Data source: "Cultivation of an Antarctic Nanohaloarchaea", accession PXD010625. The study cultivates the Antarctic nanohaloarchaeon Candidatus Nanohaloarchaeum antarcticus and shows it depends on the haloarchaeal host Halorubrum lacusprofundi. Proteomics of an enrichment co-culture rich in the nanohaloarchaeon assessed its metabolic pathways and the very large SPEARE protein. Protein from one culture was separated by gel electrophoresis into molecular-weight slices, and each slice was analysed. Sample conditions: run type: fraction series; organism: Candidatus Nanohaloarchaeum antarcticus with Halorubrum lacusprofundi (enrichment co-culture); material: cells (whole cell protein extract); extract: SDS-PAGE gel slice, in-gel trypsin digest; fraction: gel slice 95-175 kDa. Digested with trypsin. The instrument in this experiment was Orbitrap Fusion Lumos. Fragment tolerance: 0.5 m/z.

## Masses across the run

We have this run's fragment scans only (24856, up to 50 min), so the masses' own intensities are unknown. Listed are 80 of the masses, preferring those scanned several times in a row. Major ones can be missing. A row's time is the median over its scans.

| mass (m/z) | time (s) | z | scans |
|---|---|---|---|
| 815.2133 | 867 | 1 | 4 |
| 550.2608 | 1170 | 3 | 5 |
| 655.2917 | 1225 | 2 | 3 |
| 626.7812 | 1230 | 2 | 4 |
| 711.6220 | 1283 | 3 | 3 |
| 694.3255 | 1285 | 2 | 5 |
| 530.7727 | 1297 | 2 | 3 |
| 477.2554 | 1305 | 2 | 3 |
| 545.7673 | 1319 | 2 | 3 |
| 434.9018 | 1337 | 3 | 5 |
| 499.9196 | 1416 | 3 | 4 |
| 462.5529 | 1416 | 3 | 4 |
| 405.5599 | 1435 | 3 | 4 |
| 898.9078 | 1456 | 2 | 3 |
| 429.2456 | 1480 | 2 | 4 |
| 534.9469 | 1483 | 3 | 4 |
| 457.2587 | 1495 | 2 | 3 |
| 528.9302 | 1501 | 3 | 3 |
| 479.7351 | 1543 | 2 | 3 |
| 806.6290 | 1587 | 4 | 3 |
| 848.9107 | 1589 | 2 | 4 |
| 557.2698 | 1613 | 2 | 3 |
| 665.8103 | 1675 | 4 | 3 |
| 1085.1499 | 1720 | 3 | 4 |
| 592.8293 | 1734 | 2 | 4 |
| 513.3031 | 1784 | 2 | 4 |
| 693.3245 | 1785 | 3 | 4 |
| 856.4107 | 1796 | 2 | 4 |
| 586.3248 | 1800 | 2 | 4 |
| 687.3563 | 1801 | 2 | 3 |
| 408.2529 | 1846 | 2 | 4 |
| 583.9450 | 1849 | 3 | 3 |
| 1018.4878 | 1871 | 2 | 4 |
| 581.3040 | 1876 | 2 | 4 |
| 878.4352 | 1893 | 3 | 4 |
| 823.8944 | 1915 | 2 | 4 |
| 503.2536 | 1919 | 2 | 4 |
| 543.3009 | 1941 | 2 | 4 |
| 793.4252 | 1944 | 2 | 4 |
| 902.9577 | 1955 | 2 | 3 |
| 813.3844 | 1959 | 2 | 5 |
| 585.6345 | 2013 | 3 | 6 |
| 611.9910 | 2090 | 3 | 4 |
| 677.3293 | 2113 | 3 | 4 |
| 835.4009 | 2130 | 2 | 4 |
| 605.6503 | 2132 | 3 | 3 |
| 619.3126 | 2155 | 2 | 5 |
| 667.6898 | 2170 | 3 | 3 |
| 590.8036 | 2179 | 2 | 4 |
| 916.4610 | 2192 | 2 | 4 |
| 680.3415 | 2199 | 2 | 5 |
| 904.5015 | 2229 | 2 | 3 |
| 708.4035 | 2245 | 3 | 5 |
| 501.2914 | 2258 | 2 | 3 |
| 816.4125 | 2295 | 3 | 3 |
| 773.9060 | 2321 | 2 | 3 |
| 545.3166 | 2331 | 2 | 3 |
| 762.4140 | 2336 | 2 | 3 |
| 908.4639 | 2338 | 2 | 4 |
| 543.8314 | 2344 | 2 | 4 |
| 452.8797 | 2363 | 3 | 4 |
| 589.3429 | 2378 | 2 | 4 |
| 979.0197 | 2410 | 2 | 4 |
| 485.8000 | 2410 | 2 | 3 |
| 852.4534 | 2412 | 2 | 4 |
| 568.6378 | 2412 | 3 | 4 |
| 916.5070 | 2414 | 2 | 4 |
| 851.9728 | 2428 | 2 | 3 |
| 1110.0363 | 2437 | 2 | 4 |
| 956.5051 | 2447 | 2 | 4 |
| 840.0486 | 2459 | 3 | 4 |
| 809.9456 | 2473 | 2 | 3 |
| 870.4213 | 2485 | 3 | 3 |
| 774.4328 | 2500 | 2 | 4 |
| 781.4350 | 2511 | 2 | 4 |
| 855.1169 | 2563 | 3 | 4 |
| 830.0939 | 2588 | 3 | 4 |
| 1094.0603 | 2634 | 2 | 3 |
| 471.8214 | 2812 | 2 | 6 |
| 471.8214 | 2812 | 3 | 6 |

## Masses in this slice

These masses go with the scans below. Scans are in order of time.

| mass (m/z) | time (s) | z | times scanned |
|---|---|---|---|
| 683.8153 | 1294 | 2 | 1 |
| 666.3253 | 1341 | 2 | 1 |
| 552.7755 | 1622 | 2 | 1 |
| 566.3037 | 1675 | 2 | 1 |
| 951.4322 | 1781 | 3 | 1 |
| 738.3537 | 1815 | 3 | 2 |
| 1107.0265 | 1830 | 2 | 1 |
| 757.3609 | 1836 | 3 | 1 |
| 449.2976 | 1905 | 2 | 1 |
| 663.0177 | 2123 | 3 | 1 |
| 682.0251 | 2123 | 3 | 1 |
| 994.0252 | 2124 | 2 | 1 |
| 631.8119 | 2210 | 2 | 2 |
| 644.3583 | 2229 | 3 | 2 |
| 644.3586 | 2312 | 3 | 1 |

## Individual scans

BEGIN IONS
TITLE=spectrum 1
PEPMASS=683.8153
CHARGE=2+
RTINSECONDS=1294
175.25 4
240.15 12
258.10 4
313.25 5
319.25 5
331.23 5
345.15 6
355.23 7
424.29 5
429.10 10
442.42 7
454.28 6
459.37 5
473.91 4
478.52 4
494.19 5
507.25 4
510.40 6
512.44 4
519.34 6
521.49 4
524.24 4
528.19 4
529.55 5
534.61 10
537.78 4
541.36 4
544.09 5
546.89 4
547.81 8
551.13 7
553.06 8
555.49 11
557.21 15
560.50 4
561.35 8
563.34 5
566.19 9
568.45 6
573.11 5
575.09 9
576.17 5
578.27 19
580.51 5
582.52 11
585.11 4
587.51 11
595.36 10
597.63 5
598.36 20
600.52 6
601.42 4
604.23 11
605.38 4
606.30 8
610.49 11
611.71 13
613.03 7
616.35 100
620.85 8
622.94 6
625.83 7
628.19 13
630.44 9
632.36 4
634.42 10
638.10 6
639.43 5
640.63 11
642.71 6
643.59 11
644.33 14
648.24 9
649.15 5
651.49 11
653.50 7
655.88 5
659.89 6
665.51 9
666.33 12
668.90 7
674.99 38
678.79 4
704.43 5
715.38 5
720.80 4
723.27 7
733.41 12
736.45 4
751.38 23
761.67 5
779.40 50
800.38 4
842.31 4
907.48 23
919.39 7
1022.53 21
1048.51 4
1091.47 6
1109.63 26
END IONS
Best hit: (ac)-SQSDKYPAESGR - 99%
Peak labels: 175.25 y(1), 240.15 b(2)-H2O, 258.10 b(2), 319.25 y(3), 345.15 b(3), 519.34 y(5), 555.49 y(10)^2, 598.36 y(6)-H2O, 610.49 y(11)-H2O^2, 616.35 y(6), 674.99 prec-H2O^2, 733.41 b(6)-H2O, 751.38 b(6), 779.40 y(7), 907.48 y(8), 919.39 b(8), 1022.53 y(9), 1048.51 b(9), 1109.63 y(10)

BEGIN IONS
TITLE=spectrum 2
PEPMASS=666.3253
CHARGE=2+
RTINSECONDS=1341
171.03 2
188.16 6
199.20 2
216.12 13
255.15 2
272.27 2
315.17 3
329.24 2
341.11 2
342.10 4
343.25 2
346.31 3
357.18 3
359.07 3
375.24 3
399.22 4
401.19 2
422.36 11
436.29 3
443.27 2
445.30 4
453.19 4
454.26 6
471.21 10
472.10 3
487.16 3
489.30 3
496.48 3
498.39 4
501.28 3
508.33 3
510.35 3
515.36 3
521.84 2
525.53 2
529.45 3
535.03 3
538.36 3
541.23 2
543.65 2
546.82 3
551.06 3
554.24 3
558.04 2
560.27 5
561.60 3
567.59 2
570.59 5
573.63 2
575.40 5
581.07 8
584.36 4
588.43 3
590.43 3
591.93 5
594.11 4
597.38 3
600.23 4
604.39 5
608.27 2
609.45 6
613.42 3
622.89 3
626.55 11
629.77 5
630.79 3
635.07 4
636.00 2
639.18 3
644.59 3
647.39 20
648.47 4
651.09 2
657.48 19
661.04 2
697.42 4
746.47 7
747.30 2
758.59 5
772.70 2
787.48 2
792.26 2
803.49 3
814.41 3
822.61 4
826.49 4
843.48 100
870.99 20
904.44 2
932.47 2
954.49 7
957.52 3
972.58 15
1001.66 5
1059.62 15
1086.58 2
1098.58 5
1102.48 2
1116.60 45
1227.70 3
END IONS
Best hit: NTGSEPVSDVQAK - 99%
Peak labels: 188.16 a(2), 199.20 b(2)-NH3, 216.12 b(2), 255.15 b(3)-H2O, 329.24 y(3)-NH3, 342.10 b(4)-H2O, 346.31 y(3), 422.36 y(8)^2, 445.30 y(4), 471.21 b(5)-H2O, 472.10 b(5)-H2O iso1, 489.30 b(5), 560.27 y(5), 647.39 y(6), 648.47 y(6) iso1, 657.48 prec-H2O^2, 746.47 y(7), 747.30 y(7) iso1, 826.49 y(8)-NH3, 843.48 y(8), 954.49 y(9)-H2O, 972.58 y(9), 1059.62 y(10), 1098.58 y(11)-H2O, 1116.60 y(11)

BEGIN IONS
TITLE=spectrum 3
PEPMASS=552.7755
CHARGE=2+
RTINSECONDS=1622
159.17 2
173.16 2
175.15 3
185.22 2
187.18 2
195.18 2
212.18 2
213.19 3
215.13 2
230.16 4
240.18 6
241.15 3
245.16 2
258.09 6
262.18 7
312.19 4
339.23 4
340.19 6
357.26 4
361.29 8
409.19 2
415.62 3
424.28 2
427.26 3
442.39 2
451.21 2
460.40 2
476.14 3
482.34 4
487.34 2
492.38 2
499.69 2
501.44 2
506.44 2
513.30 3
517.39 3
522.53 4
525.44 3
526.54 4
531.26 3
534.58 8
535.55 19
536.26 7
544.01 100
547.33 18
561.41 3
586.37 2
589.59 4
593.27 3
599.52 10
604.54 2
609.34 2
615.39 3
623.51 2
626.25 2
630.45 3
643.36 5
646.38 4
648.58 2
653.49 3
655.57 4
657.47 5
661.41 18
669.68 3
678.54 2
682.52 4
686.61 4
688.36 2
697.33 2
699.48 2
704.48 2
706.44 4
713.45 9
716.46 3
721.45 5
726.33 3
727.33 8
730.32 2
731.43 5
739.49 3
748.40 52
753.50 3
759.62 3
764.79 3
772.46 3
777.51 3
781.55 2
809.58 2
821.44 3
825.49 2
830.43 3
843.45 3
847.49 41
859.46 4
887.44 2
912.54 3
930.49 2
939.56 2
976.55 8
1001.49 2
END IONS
Best hit: QEVSNWVSR - 99%
Peak labels: 159.17 immonium W, 175.15 y(1), 230.16 a(2), 240.18 b(2)-H2O, 245.16 y(2)-NH3, 258.09 b(2), 262.18 y(2), 339.23 b(3)-H2O, 340.19 b(3)-NH3, 357.26 b(3), 361.29 y(3), 427.26 b(4)-NH3, 544.01 prec-H2O^2, 547.33 y(4), 643.36 y(5)-H2O, 661.41 y(5), 726.33 b(6)-H2O, 727.33 b(6)-NH3, 748.40 y(6), 825.49 b(7)-H2O, 830.43 y(7)-NH3, 843.45 b(7), 847.49 y(7), 912.54 b(8)-H2O, 930.49 b(8), 976.55 y(8)

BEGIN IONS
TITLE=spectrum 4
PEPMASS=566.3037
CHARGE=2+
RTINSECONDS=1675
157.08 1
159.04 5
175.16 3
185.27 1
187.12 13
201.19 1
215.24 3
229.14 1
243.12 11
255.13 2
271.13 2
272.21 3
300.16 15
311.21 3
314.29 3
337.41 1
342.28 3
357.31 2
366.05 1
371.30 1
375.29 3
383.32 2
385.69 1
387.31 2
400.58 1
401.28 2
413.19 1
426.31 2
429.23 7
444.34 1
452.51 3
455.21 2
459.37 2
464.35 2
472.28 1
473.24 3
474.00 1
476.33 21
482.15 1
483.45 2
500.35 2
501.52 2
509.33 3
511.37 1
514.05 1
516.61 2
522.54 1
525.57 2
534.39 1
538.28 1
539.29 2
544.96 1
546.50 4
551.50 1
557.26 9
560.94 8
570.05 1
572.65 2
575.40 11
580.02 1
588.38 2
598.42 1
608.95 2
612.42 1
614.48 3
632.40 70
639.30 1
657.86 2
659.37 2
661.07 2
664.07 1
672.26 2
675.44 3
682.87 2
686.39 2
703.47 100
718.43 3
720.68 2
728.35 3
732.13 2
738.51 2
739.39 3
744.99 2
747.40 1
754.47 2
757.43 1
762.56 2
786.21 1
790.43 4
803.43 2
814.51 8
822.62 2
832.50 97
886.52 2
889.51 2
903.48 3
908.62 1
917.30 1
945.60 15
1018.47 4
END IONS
Best hit: DALEAGVTTVR - 99%
Peak labels: 159.04 a(2), 175.16 y(1), 187.12 b(2), 272.21 a(3), 300.16 b(3), 375.29 y(3), 429.23 b(4), 476.33 y(4), 500.35 b(5), 539.29 b(6)-H2O, 557.26 b(6), 575.40 y(5), 614.48 y(6)-H2O, 632.40 y(6), 703.47 y(7), 739.39 b(8)-H2O, 814.51 y(8)-H2O, 832.50 y(8), 945.60 y(9)

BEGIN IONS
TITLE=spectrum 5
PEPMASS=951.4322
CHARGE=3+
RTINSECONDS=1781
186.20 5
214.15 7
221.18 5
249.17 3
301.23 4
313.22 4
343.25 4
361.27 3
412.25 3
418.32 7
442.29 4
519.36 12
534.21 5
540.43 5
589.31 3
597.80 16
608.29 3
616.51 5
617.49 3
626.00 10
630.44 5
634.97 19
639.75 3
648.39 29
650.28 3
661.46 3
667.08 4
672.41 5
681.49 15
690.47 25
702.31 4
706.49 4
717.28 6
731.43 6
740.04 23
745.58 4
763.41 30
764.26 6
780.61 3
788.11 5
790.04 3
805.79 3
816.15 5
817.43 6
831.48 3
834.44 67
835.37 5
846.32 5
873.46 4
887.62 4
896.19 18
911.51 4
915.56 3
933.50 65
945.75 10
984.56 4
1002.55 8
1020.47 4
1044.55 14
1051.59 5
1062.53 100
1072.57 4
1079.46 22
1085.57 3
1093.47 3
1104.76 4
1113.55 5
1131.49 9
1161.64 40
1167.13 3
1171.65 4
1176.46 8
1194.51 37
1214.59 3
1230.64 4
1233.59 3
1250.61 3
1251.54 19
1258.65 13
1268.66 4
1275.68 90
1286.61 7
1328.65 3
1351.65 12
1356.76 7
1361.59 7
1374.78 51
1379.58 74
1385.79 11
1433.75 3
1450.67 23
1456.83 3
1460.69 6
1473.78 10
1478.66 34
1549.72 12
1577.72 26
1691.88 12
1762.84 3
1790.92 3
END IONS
Best hit: TFERDGEDEDGQVVNVEVADETGSVR - 99%
Peak labels: 221.18 a(2), 249.17 b(2), 343.25 y(3)-H2O, 361.27 y(3), 418.32 y(4), 519.36 y(5), 534.21 b(4), 597.80 b(10)^2, 630.44 y(6)-H2O, 648.39 y(6), 681.49 b(12)-H2O^2, 690.47 b(12)^2, 706.49 b(6), 740.04 b(13)^2, 763.41 y(7), 764.26 y(7) iso1, 834.44 y(8), 846.32 b(15)^2, 896.19 b(16)^2, 915.56 y(9)-H2O, 933.50 y(9), 945.75 prec-H2O^3, 1044.55 y(10)-H2O, 1062.53 y(10), 1079.46 b(9), 1161.64 y(11), 1176.46 b(10)-H2O, 1194.51 b(10), 1233.59 b(11)-H2O, 1251.54 b(11), 1258.65 y(12)-NH3, 1275.68 y(12), 1351.65 a(12), 1356.76 y(13)-H2O, 1361.59 b(12)-H2O, 1374.78 y(13), 1379.58 b(12), 1450.67 a(13), 1456.83 y(14)-NH3, 1460.69 b(13)-H2O, 1473.78 y(14), 1478.66 b(13), 1549.72 a(14), 1577.72 b(14), 1691.88 b(15), 1790.92 b(16)

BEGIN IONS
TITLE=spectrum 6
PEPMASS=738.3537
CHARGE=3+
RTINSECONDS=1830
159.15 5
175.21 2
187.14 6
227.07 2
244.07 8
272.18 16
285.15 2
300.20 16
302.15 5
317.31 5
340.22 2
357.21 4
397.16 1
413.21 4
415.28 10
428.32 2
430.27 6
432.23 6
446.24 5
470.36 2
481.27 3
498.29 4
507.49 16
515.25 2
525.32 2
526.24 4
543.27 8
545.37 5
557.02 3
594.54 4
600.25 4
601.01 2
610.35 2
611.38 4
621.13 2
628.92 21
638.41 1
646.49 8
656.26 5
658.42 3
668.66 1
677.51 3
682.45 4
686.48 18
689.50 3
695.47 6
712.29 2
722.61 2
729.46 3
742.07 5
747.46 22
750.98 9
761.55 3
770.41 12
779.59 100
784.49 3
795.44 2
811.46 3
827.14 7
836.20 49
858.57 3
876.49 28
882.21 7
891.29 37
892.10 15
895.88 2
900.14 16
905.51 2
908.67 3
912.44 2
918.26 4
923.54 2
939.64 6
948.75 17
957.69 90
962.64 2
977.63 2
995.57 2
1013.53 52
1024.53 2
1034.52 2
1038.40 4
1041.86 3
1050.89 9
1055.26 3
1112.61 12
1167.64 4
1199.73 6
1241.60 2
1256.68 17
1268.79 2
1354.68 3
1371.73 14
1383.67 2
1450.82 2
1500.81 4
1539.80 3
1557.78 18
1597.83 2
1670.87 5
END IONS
Best hit: LWDQLGEDGSVHETTVEAAR - 99%
Peak labels: 159.15 immonium W, 175.21 y(1), 272.18 a(2), 300.20 b(2), 317.31 y(3), 415.28 b(3), 446.24 y(4), 507.49 y(9)^2, 526.24 b(4)-NH3, 543.27 b(4), 545.37 y(5), 557.02 y(10)^2, 628.92 y(12)^2, 646.49 y(6), 656.26 b(5), 686.48 y(13)^2, 695.47 b(6)-H2O, 729.46 y(7)-H2O, 747.46 y(7), 750.98 y(14)^2, 770.41 y(15)-H2O^2, 779.59 y(15)^2, 784.49 b(14)^2, 836.20 y(16)^2, 858.57 y(8)-H2O, 876.49 y(8), 900.14 y(17)^2, 948.75 y(18)-H2O^2 or b(17)^2, 957.69 y(18)^2, 1013.53 y(9), 1050.89 y(19)^2, 1112.61 y(10), 1199.73 y(11), 1256.68 y(12), 1354.68 y(13)-NH3, 1371.73 y(13), 1500.81 y(14), 1557.78 y(15), 1670.87 y(16)

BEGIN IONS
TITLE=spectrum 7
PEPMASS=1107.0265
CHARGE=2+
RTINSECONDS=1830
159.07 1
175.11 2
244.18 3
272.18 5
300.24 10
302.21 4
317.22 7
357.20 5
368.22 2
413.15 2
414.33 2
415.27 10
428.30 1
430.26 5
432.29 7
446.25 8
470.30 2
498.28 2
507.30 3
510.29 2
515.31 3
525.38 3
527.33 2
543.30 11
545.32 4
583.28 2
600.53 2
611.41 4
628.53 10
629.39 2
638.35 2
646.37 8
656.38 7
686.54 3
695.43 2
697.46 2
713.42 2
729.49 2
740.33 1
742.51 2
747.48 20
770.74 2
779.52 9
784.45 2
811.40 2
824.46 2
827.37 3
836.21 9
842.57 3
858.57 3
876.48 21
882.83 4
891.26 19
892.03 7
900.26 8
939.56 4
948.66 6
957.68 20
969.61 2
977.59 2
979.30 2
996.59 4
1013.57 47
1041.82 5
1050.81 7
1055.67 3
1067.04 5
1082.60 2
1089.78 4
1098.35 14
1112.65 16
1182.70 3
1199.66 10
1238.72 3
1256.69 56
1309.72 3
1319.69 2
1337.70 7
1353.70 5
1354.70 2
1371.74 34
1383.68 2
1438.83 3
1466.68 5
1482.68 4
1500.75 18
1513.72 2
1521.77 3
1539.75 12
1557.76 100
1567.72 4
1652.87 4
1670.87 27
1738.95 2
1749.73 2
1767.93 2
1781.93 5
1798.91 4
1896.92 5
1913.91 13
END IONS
The same neutral mass as scan 6, in a different charge state and at about the same time. The peaks in common include scan 6's y(12), y(13), y(13)^2, y(14), y(15), y(15)^2, y(16) and y(16)^2.
Best hit: LWDQLGEDGSVHETTVEAAR - 99%
Peak labels: 175.11 y(1), 272.18 a(2), 300.24 b(2), 317.22 y(3), 415.27 b(3), 446.25 y(4), 515.31 a(4), 525.38 b(4)-H2O, 543.30 b(4), 545.32 y(5), 600.53 y(11)^2, 638.35 b(5)-H2O, 646.37 y(6), 656.38 b(5), 686.54 y(13)^2, 695.43 b(6)-H2O, 713.42 b(6), 747.48 y(7), 779.52 y(15)^2, 824.46 b(7)-H2O, 836.21 y(16)^2, 842.57 b(7), 858.57 y(8)-H2O, 876.48 y(8), 891.26 y(17)-H2O^2, 939.56 b(8)-H2O, 957.68 y(18)^2 or b(8), 1013.57 y(9), 1098.35 prec-H2O^2, 1112.65 y(10), 1199.66 y(11), 1238.72 y(12)-H2O, 1256.69 y(12), 1309.72 a(12), 1319.69 b(12)-H2O, 1337.70 b(12), 1353.70 y(13)-H2O, 1371.74 y(13), 1466.68 b(13), 1482.68 y(14)-H2O, 1500.75 y(14), 1539.75 y(15)-H2O or a(14), 1557.76 y(15), 1567.72 b(14), 1652.87 y(16)-H2O, 1670.87 y(16), 1767.93 b(16), 1781.93 y(17)-NH3, 1798.91 y(17), 1913.91 y(18)

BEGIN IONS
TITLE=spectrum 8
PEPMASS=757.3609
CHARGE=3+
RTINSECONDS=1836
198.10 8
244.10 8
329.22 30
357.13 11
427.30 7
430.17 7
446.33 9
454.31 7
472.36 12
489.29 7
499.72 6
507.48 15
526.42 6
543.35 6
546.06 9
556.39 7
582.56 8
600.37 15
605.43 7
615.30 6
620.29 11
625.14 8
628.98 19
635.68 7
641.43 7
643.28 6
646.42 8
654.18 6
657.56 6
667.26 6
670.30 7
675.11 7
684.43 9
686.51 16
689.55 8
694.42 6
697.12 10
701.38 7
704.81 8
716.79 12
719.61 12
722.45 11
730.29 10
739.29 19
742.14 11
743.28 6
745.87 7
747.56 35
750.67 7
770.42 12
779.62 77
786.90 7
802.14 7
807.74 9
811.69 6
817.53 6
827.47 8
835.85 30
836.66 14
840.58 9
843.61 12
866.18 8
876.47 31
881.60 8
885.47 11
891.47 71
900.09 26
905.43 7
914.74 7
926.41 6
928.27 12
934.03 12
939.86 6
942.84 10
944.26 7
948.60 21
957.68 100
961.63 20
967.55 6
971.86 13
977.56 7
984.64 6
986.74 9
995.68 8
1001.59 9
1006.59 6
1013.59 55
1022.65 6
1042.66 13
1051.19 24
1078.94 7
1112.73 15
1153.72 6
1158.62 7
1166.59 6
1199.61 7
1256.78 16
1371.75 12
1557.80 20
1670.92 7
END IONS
Best hit: (cam)-LWDQLGEDGSVHETTVEAAR - 35%; or LWD(cam)QLGEDGSVHETTVEAAR - 10%; or something unlisted - 55%
The peaks do not settle the modification site.
Peak labels, taking the likeliest candidate: 329.22 a(2), 446.33 y(4), 454.31 b(3)-H2O, 472.36 b(3), 507.48 y(9)^2, 600.37 b(4) or y(11)^2, 628.98 y(12)^2, 646.42 y(6), 686.51 y(13)^2, 742.14 y(14)-H2O^2, 747.56 y(7), 770.42 b(6), 779.62 y(15)^2, 835.85 y(16)^2, 876.47 y(8), 900.09 y(17)^2, 948.60 y(18)-H2O^2, 957.68 y(18)^2, 977.56 b(17)^2, 1013.59 y(9), 1112.73 y(10), 1158.62 b(10), 1199.61 y(11), 1256.78 y(12), 1371.75 y(13), 1557.80 y(15), 1670.92 y(16)

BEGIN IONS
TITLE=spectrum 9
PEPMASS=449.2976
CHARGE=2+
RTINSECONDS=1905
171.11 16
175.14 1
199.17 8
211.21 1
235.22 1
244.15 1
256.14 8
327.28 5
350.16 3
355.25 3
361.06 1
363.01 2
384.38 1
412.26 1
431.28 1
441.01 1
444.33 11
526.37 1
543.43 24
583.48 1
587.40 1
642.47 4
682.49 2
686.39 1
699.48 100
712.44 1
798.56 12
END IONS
Best hit: VVGVVGVLR - 99%
Peak labels: 171.11 a(2), 175.14 y(1), 199.17 b(2), 256.14 b(3), 327.28 a(4), 350.16 y(7)^2, 355.25 b(4), 444.33 y(4), 543.43 y(5), 642.47 y(6), 699.48 y(7), 798.56 y(8)

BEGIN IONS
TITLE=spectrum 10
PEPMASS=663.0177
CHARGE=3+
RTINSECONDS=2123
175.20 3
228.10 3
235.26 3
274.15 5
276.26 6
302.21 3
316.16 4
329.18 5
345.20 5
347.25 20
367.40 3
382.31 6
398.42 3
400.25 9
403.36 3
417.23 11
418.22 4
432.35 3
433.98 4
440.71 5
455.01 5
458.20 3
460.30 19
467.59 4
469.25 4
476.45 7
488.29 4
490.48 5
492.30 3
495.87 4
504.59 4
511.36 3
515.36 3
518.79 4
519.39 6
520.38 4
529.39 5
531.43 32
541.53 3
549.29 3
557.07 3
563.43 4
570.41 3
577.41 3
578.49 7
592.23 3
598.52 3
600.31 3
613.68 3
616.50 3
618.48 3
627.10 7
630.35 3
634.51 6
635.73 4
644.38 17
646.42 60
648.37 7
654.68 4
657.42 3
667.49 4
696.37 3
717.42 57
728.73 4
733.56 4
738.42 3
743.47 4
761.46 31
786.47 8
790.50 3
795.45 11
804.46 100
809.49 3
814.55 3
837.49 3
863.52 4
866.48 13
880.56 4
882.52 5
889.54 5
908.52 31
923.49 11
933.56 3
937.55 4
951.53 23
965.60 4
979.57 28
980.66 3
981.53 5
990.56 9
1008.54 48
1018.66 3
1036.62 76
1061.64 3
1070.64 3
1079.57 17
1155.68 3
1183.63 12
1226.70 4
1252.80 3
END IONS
Best hit: IGAPHSVVFAGFSADALATR - 99%
Peak labels: 175.20 y(1), 276.26 y(2), 329.18 y(3)-H2O, 347.25 y(3), 460.30 y(4), 518.79 b(11)^2, 531.43 y(5), 644.38 b(7)-H2O, 646.42 y(6), 717.42 y(7), 743.47 b(8)-H2O, 761.46 b(8), 786.47 y(8)-H2O, 804.46 y(8), 908.52 b(9), 933.56 y(9)-H2O, 937.55 y(19)^2, 951.53 y(9), 979.57 b(10), 980.66 b(10) iso1, 990.56 y(10)-H2O, 1008.54 y(10), 1036.62 b(11), 1079.57 y(11), 1183.63 b(12), 1226.70 y(12)

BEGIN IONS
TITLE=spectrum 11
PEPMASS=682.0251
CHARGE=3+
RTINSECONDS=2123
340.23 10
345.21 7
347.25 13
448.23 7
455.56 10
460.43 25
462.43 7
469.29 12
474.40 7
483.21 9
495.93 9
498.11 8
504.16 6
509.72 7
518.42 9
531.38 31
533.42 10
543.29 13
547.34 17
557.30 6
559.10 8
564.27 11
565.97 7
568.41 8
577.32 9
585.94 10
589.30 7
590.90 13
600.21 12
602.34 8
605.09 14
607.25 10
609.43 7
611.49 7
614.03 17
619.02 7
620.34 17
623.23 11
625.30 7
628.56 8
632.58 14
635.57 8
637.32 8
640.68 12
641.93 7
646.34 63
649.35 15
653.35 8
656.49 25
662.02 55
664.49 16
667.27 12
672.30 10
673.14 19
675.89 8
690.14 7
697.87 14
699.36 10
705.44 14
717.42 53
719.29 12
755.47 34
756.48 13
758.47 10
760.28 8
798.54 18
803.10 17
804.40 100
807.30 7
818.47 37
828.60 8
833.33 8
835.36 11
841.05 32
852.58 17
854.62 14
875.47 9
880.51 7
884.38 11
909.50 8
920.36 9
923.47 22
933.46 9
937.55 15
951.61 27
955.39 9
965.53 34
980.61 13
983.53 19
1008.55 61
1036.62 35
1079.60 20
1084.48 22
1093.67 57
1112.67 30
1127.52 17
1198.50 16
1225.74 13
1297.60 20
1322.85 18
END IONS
Best hit: IGAPH(cam)SVVFAGFSADALATR - 45%; or (cam)-IGAPHSVVFAGFSADALATR - 25%; or something unlisted - 30%
The peaks do not settle the modification site.
Peak labels, taking the likeliest candidate: 347.25 y(3), 460.43 y(4), 531.38 y(5), 533.42 b(5), 547.34 b(11)^2, 602.34 b(6)-H2O, 614.03 y(12)^2, 620.34 b(6), 646.34 y(6), 664.49 b(13)^2, 717.42 y(7), 804.40 y(8), 818.47 b(8), 937.55 y(18)^2 or a(9), 951.61 y(9), 965.53 b(9), 1008.55 y(10), 1036.62 b(10), 1079.60 y(11), 1093.67 b(11)

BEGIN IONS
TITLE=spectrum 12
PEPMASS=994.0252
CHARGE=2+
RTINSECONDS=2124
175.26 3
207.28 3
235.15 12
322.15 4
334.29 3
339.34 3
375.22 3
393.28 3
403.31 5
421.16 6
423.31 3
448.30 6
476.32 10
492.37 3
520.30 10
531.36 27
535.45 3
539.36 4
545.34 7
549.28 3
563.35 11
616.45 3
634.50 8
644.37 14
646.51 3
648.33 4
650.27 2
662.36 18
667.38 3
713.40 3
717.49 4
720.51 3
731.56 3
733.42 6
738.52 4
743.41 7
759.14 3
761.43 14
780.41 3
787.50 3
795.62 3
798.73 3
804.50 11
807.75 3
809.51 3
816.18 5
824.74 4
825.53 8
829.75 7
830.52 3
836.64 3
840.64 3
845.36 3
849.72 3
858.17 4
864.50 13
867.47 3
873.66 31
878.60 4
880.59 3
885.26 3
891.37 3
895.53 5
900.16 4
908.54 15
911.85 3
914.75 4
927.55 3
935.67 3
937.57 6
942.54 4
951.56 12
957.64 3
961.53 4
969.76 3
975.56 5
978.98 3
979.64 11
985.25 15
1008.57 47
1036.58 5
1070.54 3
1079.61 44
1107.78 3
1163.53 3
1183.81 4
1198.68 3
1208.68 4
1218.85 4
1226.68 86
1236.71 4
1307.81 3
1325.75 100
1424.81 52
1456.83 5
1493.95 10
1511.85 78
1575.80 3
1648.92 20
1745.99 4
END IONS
The same neutral mass as scan 10, in a different charge state and at about the same time. Recurring here: that scan's y(6), y(7), y(8), y(9), y(10), y(11), y(12) and y(19)^2.
Best hit: IGAPHSVVFAGFSADALATR - 99%
Peak labels: 175.26 y(1), 339.34 b(4), 448.30 a(5), 476.32 b(5), 531.36 y(5), 535.45 a(6), 545.34 b(6)-H2O, 563.35 b(6), 634.50 a(7), 644.37 b(7)-H2O, 646.51 y(6), 662.36 b(7), 717.49 y(7), 733.42 a(8), 743.41 b(8)-H2O, 761.43 b(8), 787.50 y(8)-NH3, 804.50 y(8), 864.50 y(17)-H2O^2, 873.66 y(17)^2, 880.59 a(9), 908.54 b(9), 937.57 y(19)^2, 951.56 y(9), 961.53 b(10)-H2O, 979.64 b(10), 985.25 prec-H2O^2, 1008.57 y(10), 1036.58 b(11), 1079.61 y(11), 1183.81 b(12), 1208.68 y(12)-H2O, 1226.68 y(12), 1307.81 y(13)-H2O, 1325.75 y(13), 1424.81 y(14), 1456.83 b(15), 1511.85 y(15), 1648.92 y(16), 1745.99 y(17)

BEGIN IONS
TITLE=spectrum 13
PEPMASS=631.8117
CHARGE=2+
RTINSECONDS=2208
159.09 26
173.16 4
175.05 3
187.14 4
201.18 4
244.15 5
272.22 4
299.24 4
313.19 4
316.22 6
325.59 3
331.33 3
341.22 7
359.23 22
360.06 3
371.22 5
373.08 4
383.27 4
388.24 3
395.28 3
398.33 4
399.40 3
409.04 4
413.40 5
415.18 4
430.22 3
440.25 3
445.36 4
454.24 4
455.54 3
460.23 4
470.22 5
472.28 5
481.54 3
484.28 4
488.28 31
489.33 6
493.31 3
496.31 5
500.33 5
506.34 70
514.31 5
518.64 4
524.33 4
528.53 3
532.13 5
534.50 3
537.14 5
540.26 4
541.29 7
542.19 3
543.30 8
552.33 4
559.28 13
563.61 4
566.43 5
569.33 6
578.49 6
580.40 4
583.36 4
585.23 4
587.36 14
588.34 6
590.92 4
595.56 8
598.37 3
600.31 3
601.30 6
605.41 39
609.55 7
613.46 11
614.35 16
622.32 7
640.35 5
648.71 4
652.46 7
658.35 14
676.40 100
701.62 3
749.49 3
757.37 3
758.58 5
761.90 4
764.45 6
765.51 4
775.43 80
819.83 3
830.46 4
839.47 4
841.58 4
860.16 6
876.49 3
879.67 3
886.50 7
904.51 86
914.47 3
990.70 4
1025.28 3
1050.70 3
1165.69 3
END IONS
Best hit: DGWEVAVPSFR - 99%
Peak labels: 159.09 immonium W, 173.16 b(2), 341.22 b(3)-H2O, 359.23 b(3), 360.06 b(3) iso1, 460.23 a(4), 470.22 b(4)-H2O, 488.28 b(4), 506.34 y(4), 559.28 a(5), 569.33 b(5)-H2O, 587.36 b(5), 605.41 y(5), 640.35 b(6)-H2O, 658.35 b(6), 676.40 y(6), 757.37 b(7), 775.43 y(7), 886.50 y(8)-H2O, 904.51 y(8)

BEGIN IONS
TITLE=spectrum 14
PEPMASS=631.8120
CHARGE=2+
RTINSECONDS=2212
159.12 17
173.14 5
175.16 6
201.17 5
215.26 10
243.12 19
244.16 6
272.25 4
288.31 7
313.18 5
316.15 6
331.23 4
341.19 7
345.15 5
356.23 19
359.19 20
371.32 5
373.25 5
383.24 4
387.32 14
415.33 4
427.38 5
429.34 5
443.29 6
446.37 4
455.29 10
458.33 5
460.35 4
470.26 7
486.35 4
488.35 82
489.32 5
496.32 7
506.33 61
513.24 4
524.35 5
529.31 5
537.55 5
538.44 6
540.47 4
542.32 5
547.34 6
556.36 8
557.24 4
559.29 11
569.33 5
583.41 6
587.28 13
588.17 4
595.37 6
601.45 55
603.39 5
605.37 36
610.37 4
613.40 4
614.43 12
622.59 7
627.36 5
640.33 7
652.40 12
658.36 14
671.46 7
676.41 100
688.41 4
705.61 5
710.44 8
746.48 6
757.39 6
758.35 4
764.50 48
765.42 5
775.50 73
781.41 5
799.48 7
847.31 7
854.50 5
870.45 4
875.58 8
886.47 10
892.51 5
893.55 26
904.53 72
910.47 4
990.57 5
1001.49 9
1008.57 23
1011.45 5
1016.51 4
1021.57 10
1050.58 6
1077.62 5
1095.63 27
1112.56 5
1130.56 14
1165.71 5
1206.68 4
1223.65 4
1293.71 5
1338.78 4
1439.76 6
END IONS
Same precursor as scan 13 and at about the same time. The peaks in common include scan 13's b(5), b(6), b(7), y(4), y(5), y(6), y(7) and y(8).
Best hit: DGWEVAVPSFR - 99%
Peak labels: 159.12 immonium W, 173.14 b(2), 175.16 y(1), 331.23 a(3), 341.19 b(3)-H2O, 359.19 b(3), 470.26 b(4)-H2O, 488.35 b(4) or y(4)-H2O, 506.33 y(4), 559.29 a(5), 569.33 b(5)-H2O, 587.28 b(5), 588.17 b(5) iso1, 605.37 y(5), 640.33 b(6)-H2O, 658.36 b(6), 676.41 y(6), 757.39 b(7), 775.50 y(7), 854.50 b(8), 886.47 y(8)-H2O, 904.53 y(8), 1130.56 y(10)-NH3

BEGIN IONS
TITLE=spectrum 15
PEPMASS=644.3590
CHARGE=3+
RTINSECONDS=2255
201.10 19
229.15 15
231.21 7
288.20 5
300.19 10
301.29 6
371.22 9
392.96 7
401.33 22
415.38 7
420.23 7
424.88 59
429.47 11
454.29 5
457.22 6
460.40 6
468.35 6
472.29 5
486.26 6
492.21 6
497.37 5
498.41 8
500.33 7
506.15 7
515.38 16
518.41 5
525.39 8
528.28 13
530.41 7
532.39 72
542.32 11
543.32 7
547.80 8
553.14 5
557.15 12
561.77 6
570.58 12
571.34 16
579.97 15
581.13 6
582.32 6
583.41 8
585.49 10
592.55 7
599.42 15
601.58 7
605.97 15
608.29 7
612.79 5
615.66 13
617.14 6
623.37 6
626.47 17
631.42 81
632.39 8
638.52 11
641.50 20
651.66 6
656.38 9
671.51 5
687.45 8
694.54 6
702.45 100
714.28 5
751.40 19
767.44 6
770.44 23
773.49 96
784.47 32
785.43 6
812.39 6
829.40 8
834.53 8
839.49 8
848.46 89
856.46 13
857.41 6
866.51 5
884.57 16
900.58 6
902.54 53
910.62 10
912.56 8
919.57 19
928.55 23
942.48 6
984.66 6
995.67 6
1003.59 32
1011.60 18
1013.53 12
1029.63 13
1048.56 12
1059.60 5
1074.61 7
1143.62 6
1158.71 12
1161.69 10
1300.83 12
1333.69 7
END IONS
Best hit: VKTQAIESATEAAVMILR - 50%; or VKTQAIESATEAAVMLLR - 50%
The sequence fits with Ile and with Leu.
Peak labels, taking the likeliest candidate: 201.10 y(3)^2, 229.15 b(4)^2, 288.20 y(2), 401.33 y(3), 429.47 b(8)^2, 457.22 b(4), 500.33 a(5), 515.38 b(10)^2 or y(4)-NH3, 528.28 b(5), 532.39 y(4), 579.97 b(11)^2, 615.66 b(12)^2, 623.37 b(6)-H2O, 631.42 y(5), 632.39 y(5) iso1, 638.52 prec-H2O^3, 641.50 b(6), 702.45 y(6), 770.44 b(7), 773.49 y(7), 839.49 b(8)-H2O, 884.57 y(8)-H2O, 902.54 y(8), 928.55 b(9), 1003.59 y(9), 1011.60 b(10)-H2O, 1029.63 b(10), 1074.61 y(10), 1143.62 y(11)-H2O, 1158.71 b(11), 1161.69 y(11), 1300.83 b(13)

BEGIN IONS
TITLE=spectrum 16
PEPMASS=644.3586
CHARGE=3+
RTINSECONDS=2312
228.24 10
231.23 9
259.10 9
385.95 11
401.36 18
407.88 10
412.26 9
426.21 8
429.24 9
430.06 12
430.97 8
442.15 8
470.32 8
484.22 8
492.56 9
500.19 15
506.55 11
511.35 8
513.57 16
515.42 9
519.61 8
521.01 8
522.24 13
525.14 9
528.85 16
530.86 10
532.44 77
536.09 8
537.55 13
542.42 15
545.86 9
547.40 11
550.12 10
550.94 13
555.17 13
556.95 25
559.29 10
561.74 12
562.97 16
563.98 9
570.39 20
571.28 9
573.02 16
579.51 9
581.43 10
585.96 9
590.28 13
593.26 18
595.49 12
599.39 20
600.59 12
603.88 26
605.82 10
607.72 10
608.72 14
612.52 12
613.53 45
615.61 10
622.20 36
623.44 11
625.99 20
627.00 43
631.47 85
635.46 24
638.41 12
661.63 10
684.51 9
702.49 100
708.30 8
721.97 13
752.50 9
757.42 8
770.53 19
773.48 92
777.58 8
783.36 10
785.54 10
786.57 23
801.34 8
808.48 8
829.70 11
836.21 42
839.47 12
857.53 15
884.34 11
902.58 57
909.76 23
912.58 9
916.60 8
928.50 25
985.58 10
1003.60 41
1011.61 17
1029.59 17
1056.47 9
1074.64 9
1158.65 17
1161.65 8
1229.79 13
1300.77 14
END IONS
Best hit: VKTQAIESATEAAVMILR - 50%; or VKTQAIESATEAAVMLLR - 50%
The sequence fits with Ile and with Leu.
Peak labels, taking the likeliest candidate: 228.24 b(2), 385.95 b(7)^2, 401.36 y(3), 429.24 b(8)^2 or a(4), 511.35 b(5)-NH3, 515.42 b(10)^2 or y(4)-NH3, 532.44 y(4), 581.43 y(11)^2, 613.53 y(5)-H2O, 615.61 b(12)^2, 631.47 y(5), 638.41 prec-H2O^3, 684.51 y(6)-H2O, 702.49 y(6), 752.50 b(7)-H2O, 770.53 b(7), 773.48 y(7), 839.47 b(8)-H2O, 857.53 b(8), 902.58 y(8), 916.60 y(17)^2, 928.50 b(9), 1003.60 y(9), 1011.61 b(10)-H2O, 1029.59 b(10), 1074.64 y(10), 1158.65 b(11), 1161.65 y(11), 1300.77 b(13)

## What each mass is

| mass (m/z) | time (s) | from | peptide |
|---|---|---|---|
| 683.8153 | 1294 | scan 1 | (ac)-SQSDKYPAESGR |
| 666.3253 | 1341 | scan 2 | NTGSEPVSDVQAK |
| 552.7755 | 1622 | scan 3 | QEVSNWVSR |
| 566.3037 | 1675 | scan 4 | DALEAGVTTVR |
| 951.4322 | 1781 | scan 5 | TFERDGEDEDGQVVNVEVADETGSVR |
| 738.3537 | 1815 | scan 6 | LWDQLGEDGSVHETTVEAAR |
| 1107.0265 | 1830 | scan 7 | LWDQLGEDGSVHETTVEAAR |
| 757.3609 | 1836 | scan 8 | (cam)-LWDQLGEDGSVHETTVEAAR (only a guess) |
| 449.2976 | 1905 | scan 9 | VVGVVGVLR |
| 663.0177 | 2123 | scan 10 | IGAPHSVVFAGFSADALATR |
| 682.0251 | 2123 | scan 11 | IGAPH(cam)SVVFAGFSADALATR (only a guess) |
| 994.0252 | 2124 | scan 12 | IGAPHSVVFAGFSADALATR |
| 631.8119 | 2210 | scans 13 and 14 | DGWEVAVPSFR |
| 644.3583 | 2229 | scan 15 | VKTQAIESATEAAVMILR (I or L uncertain) |
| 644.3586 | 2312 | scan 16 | VKTQAIESATEAAVMILR (I or L uncertain) |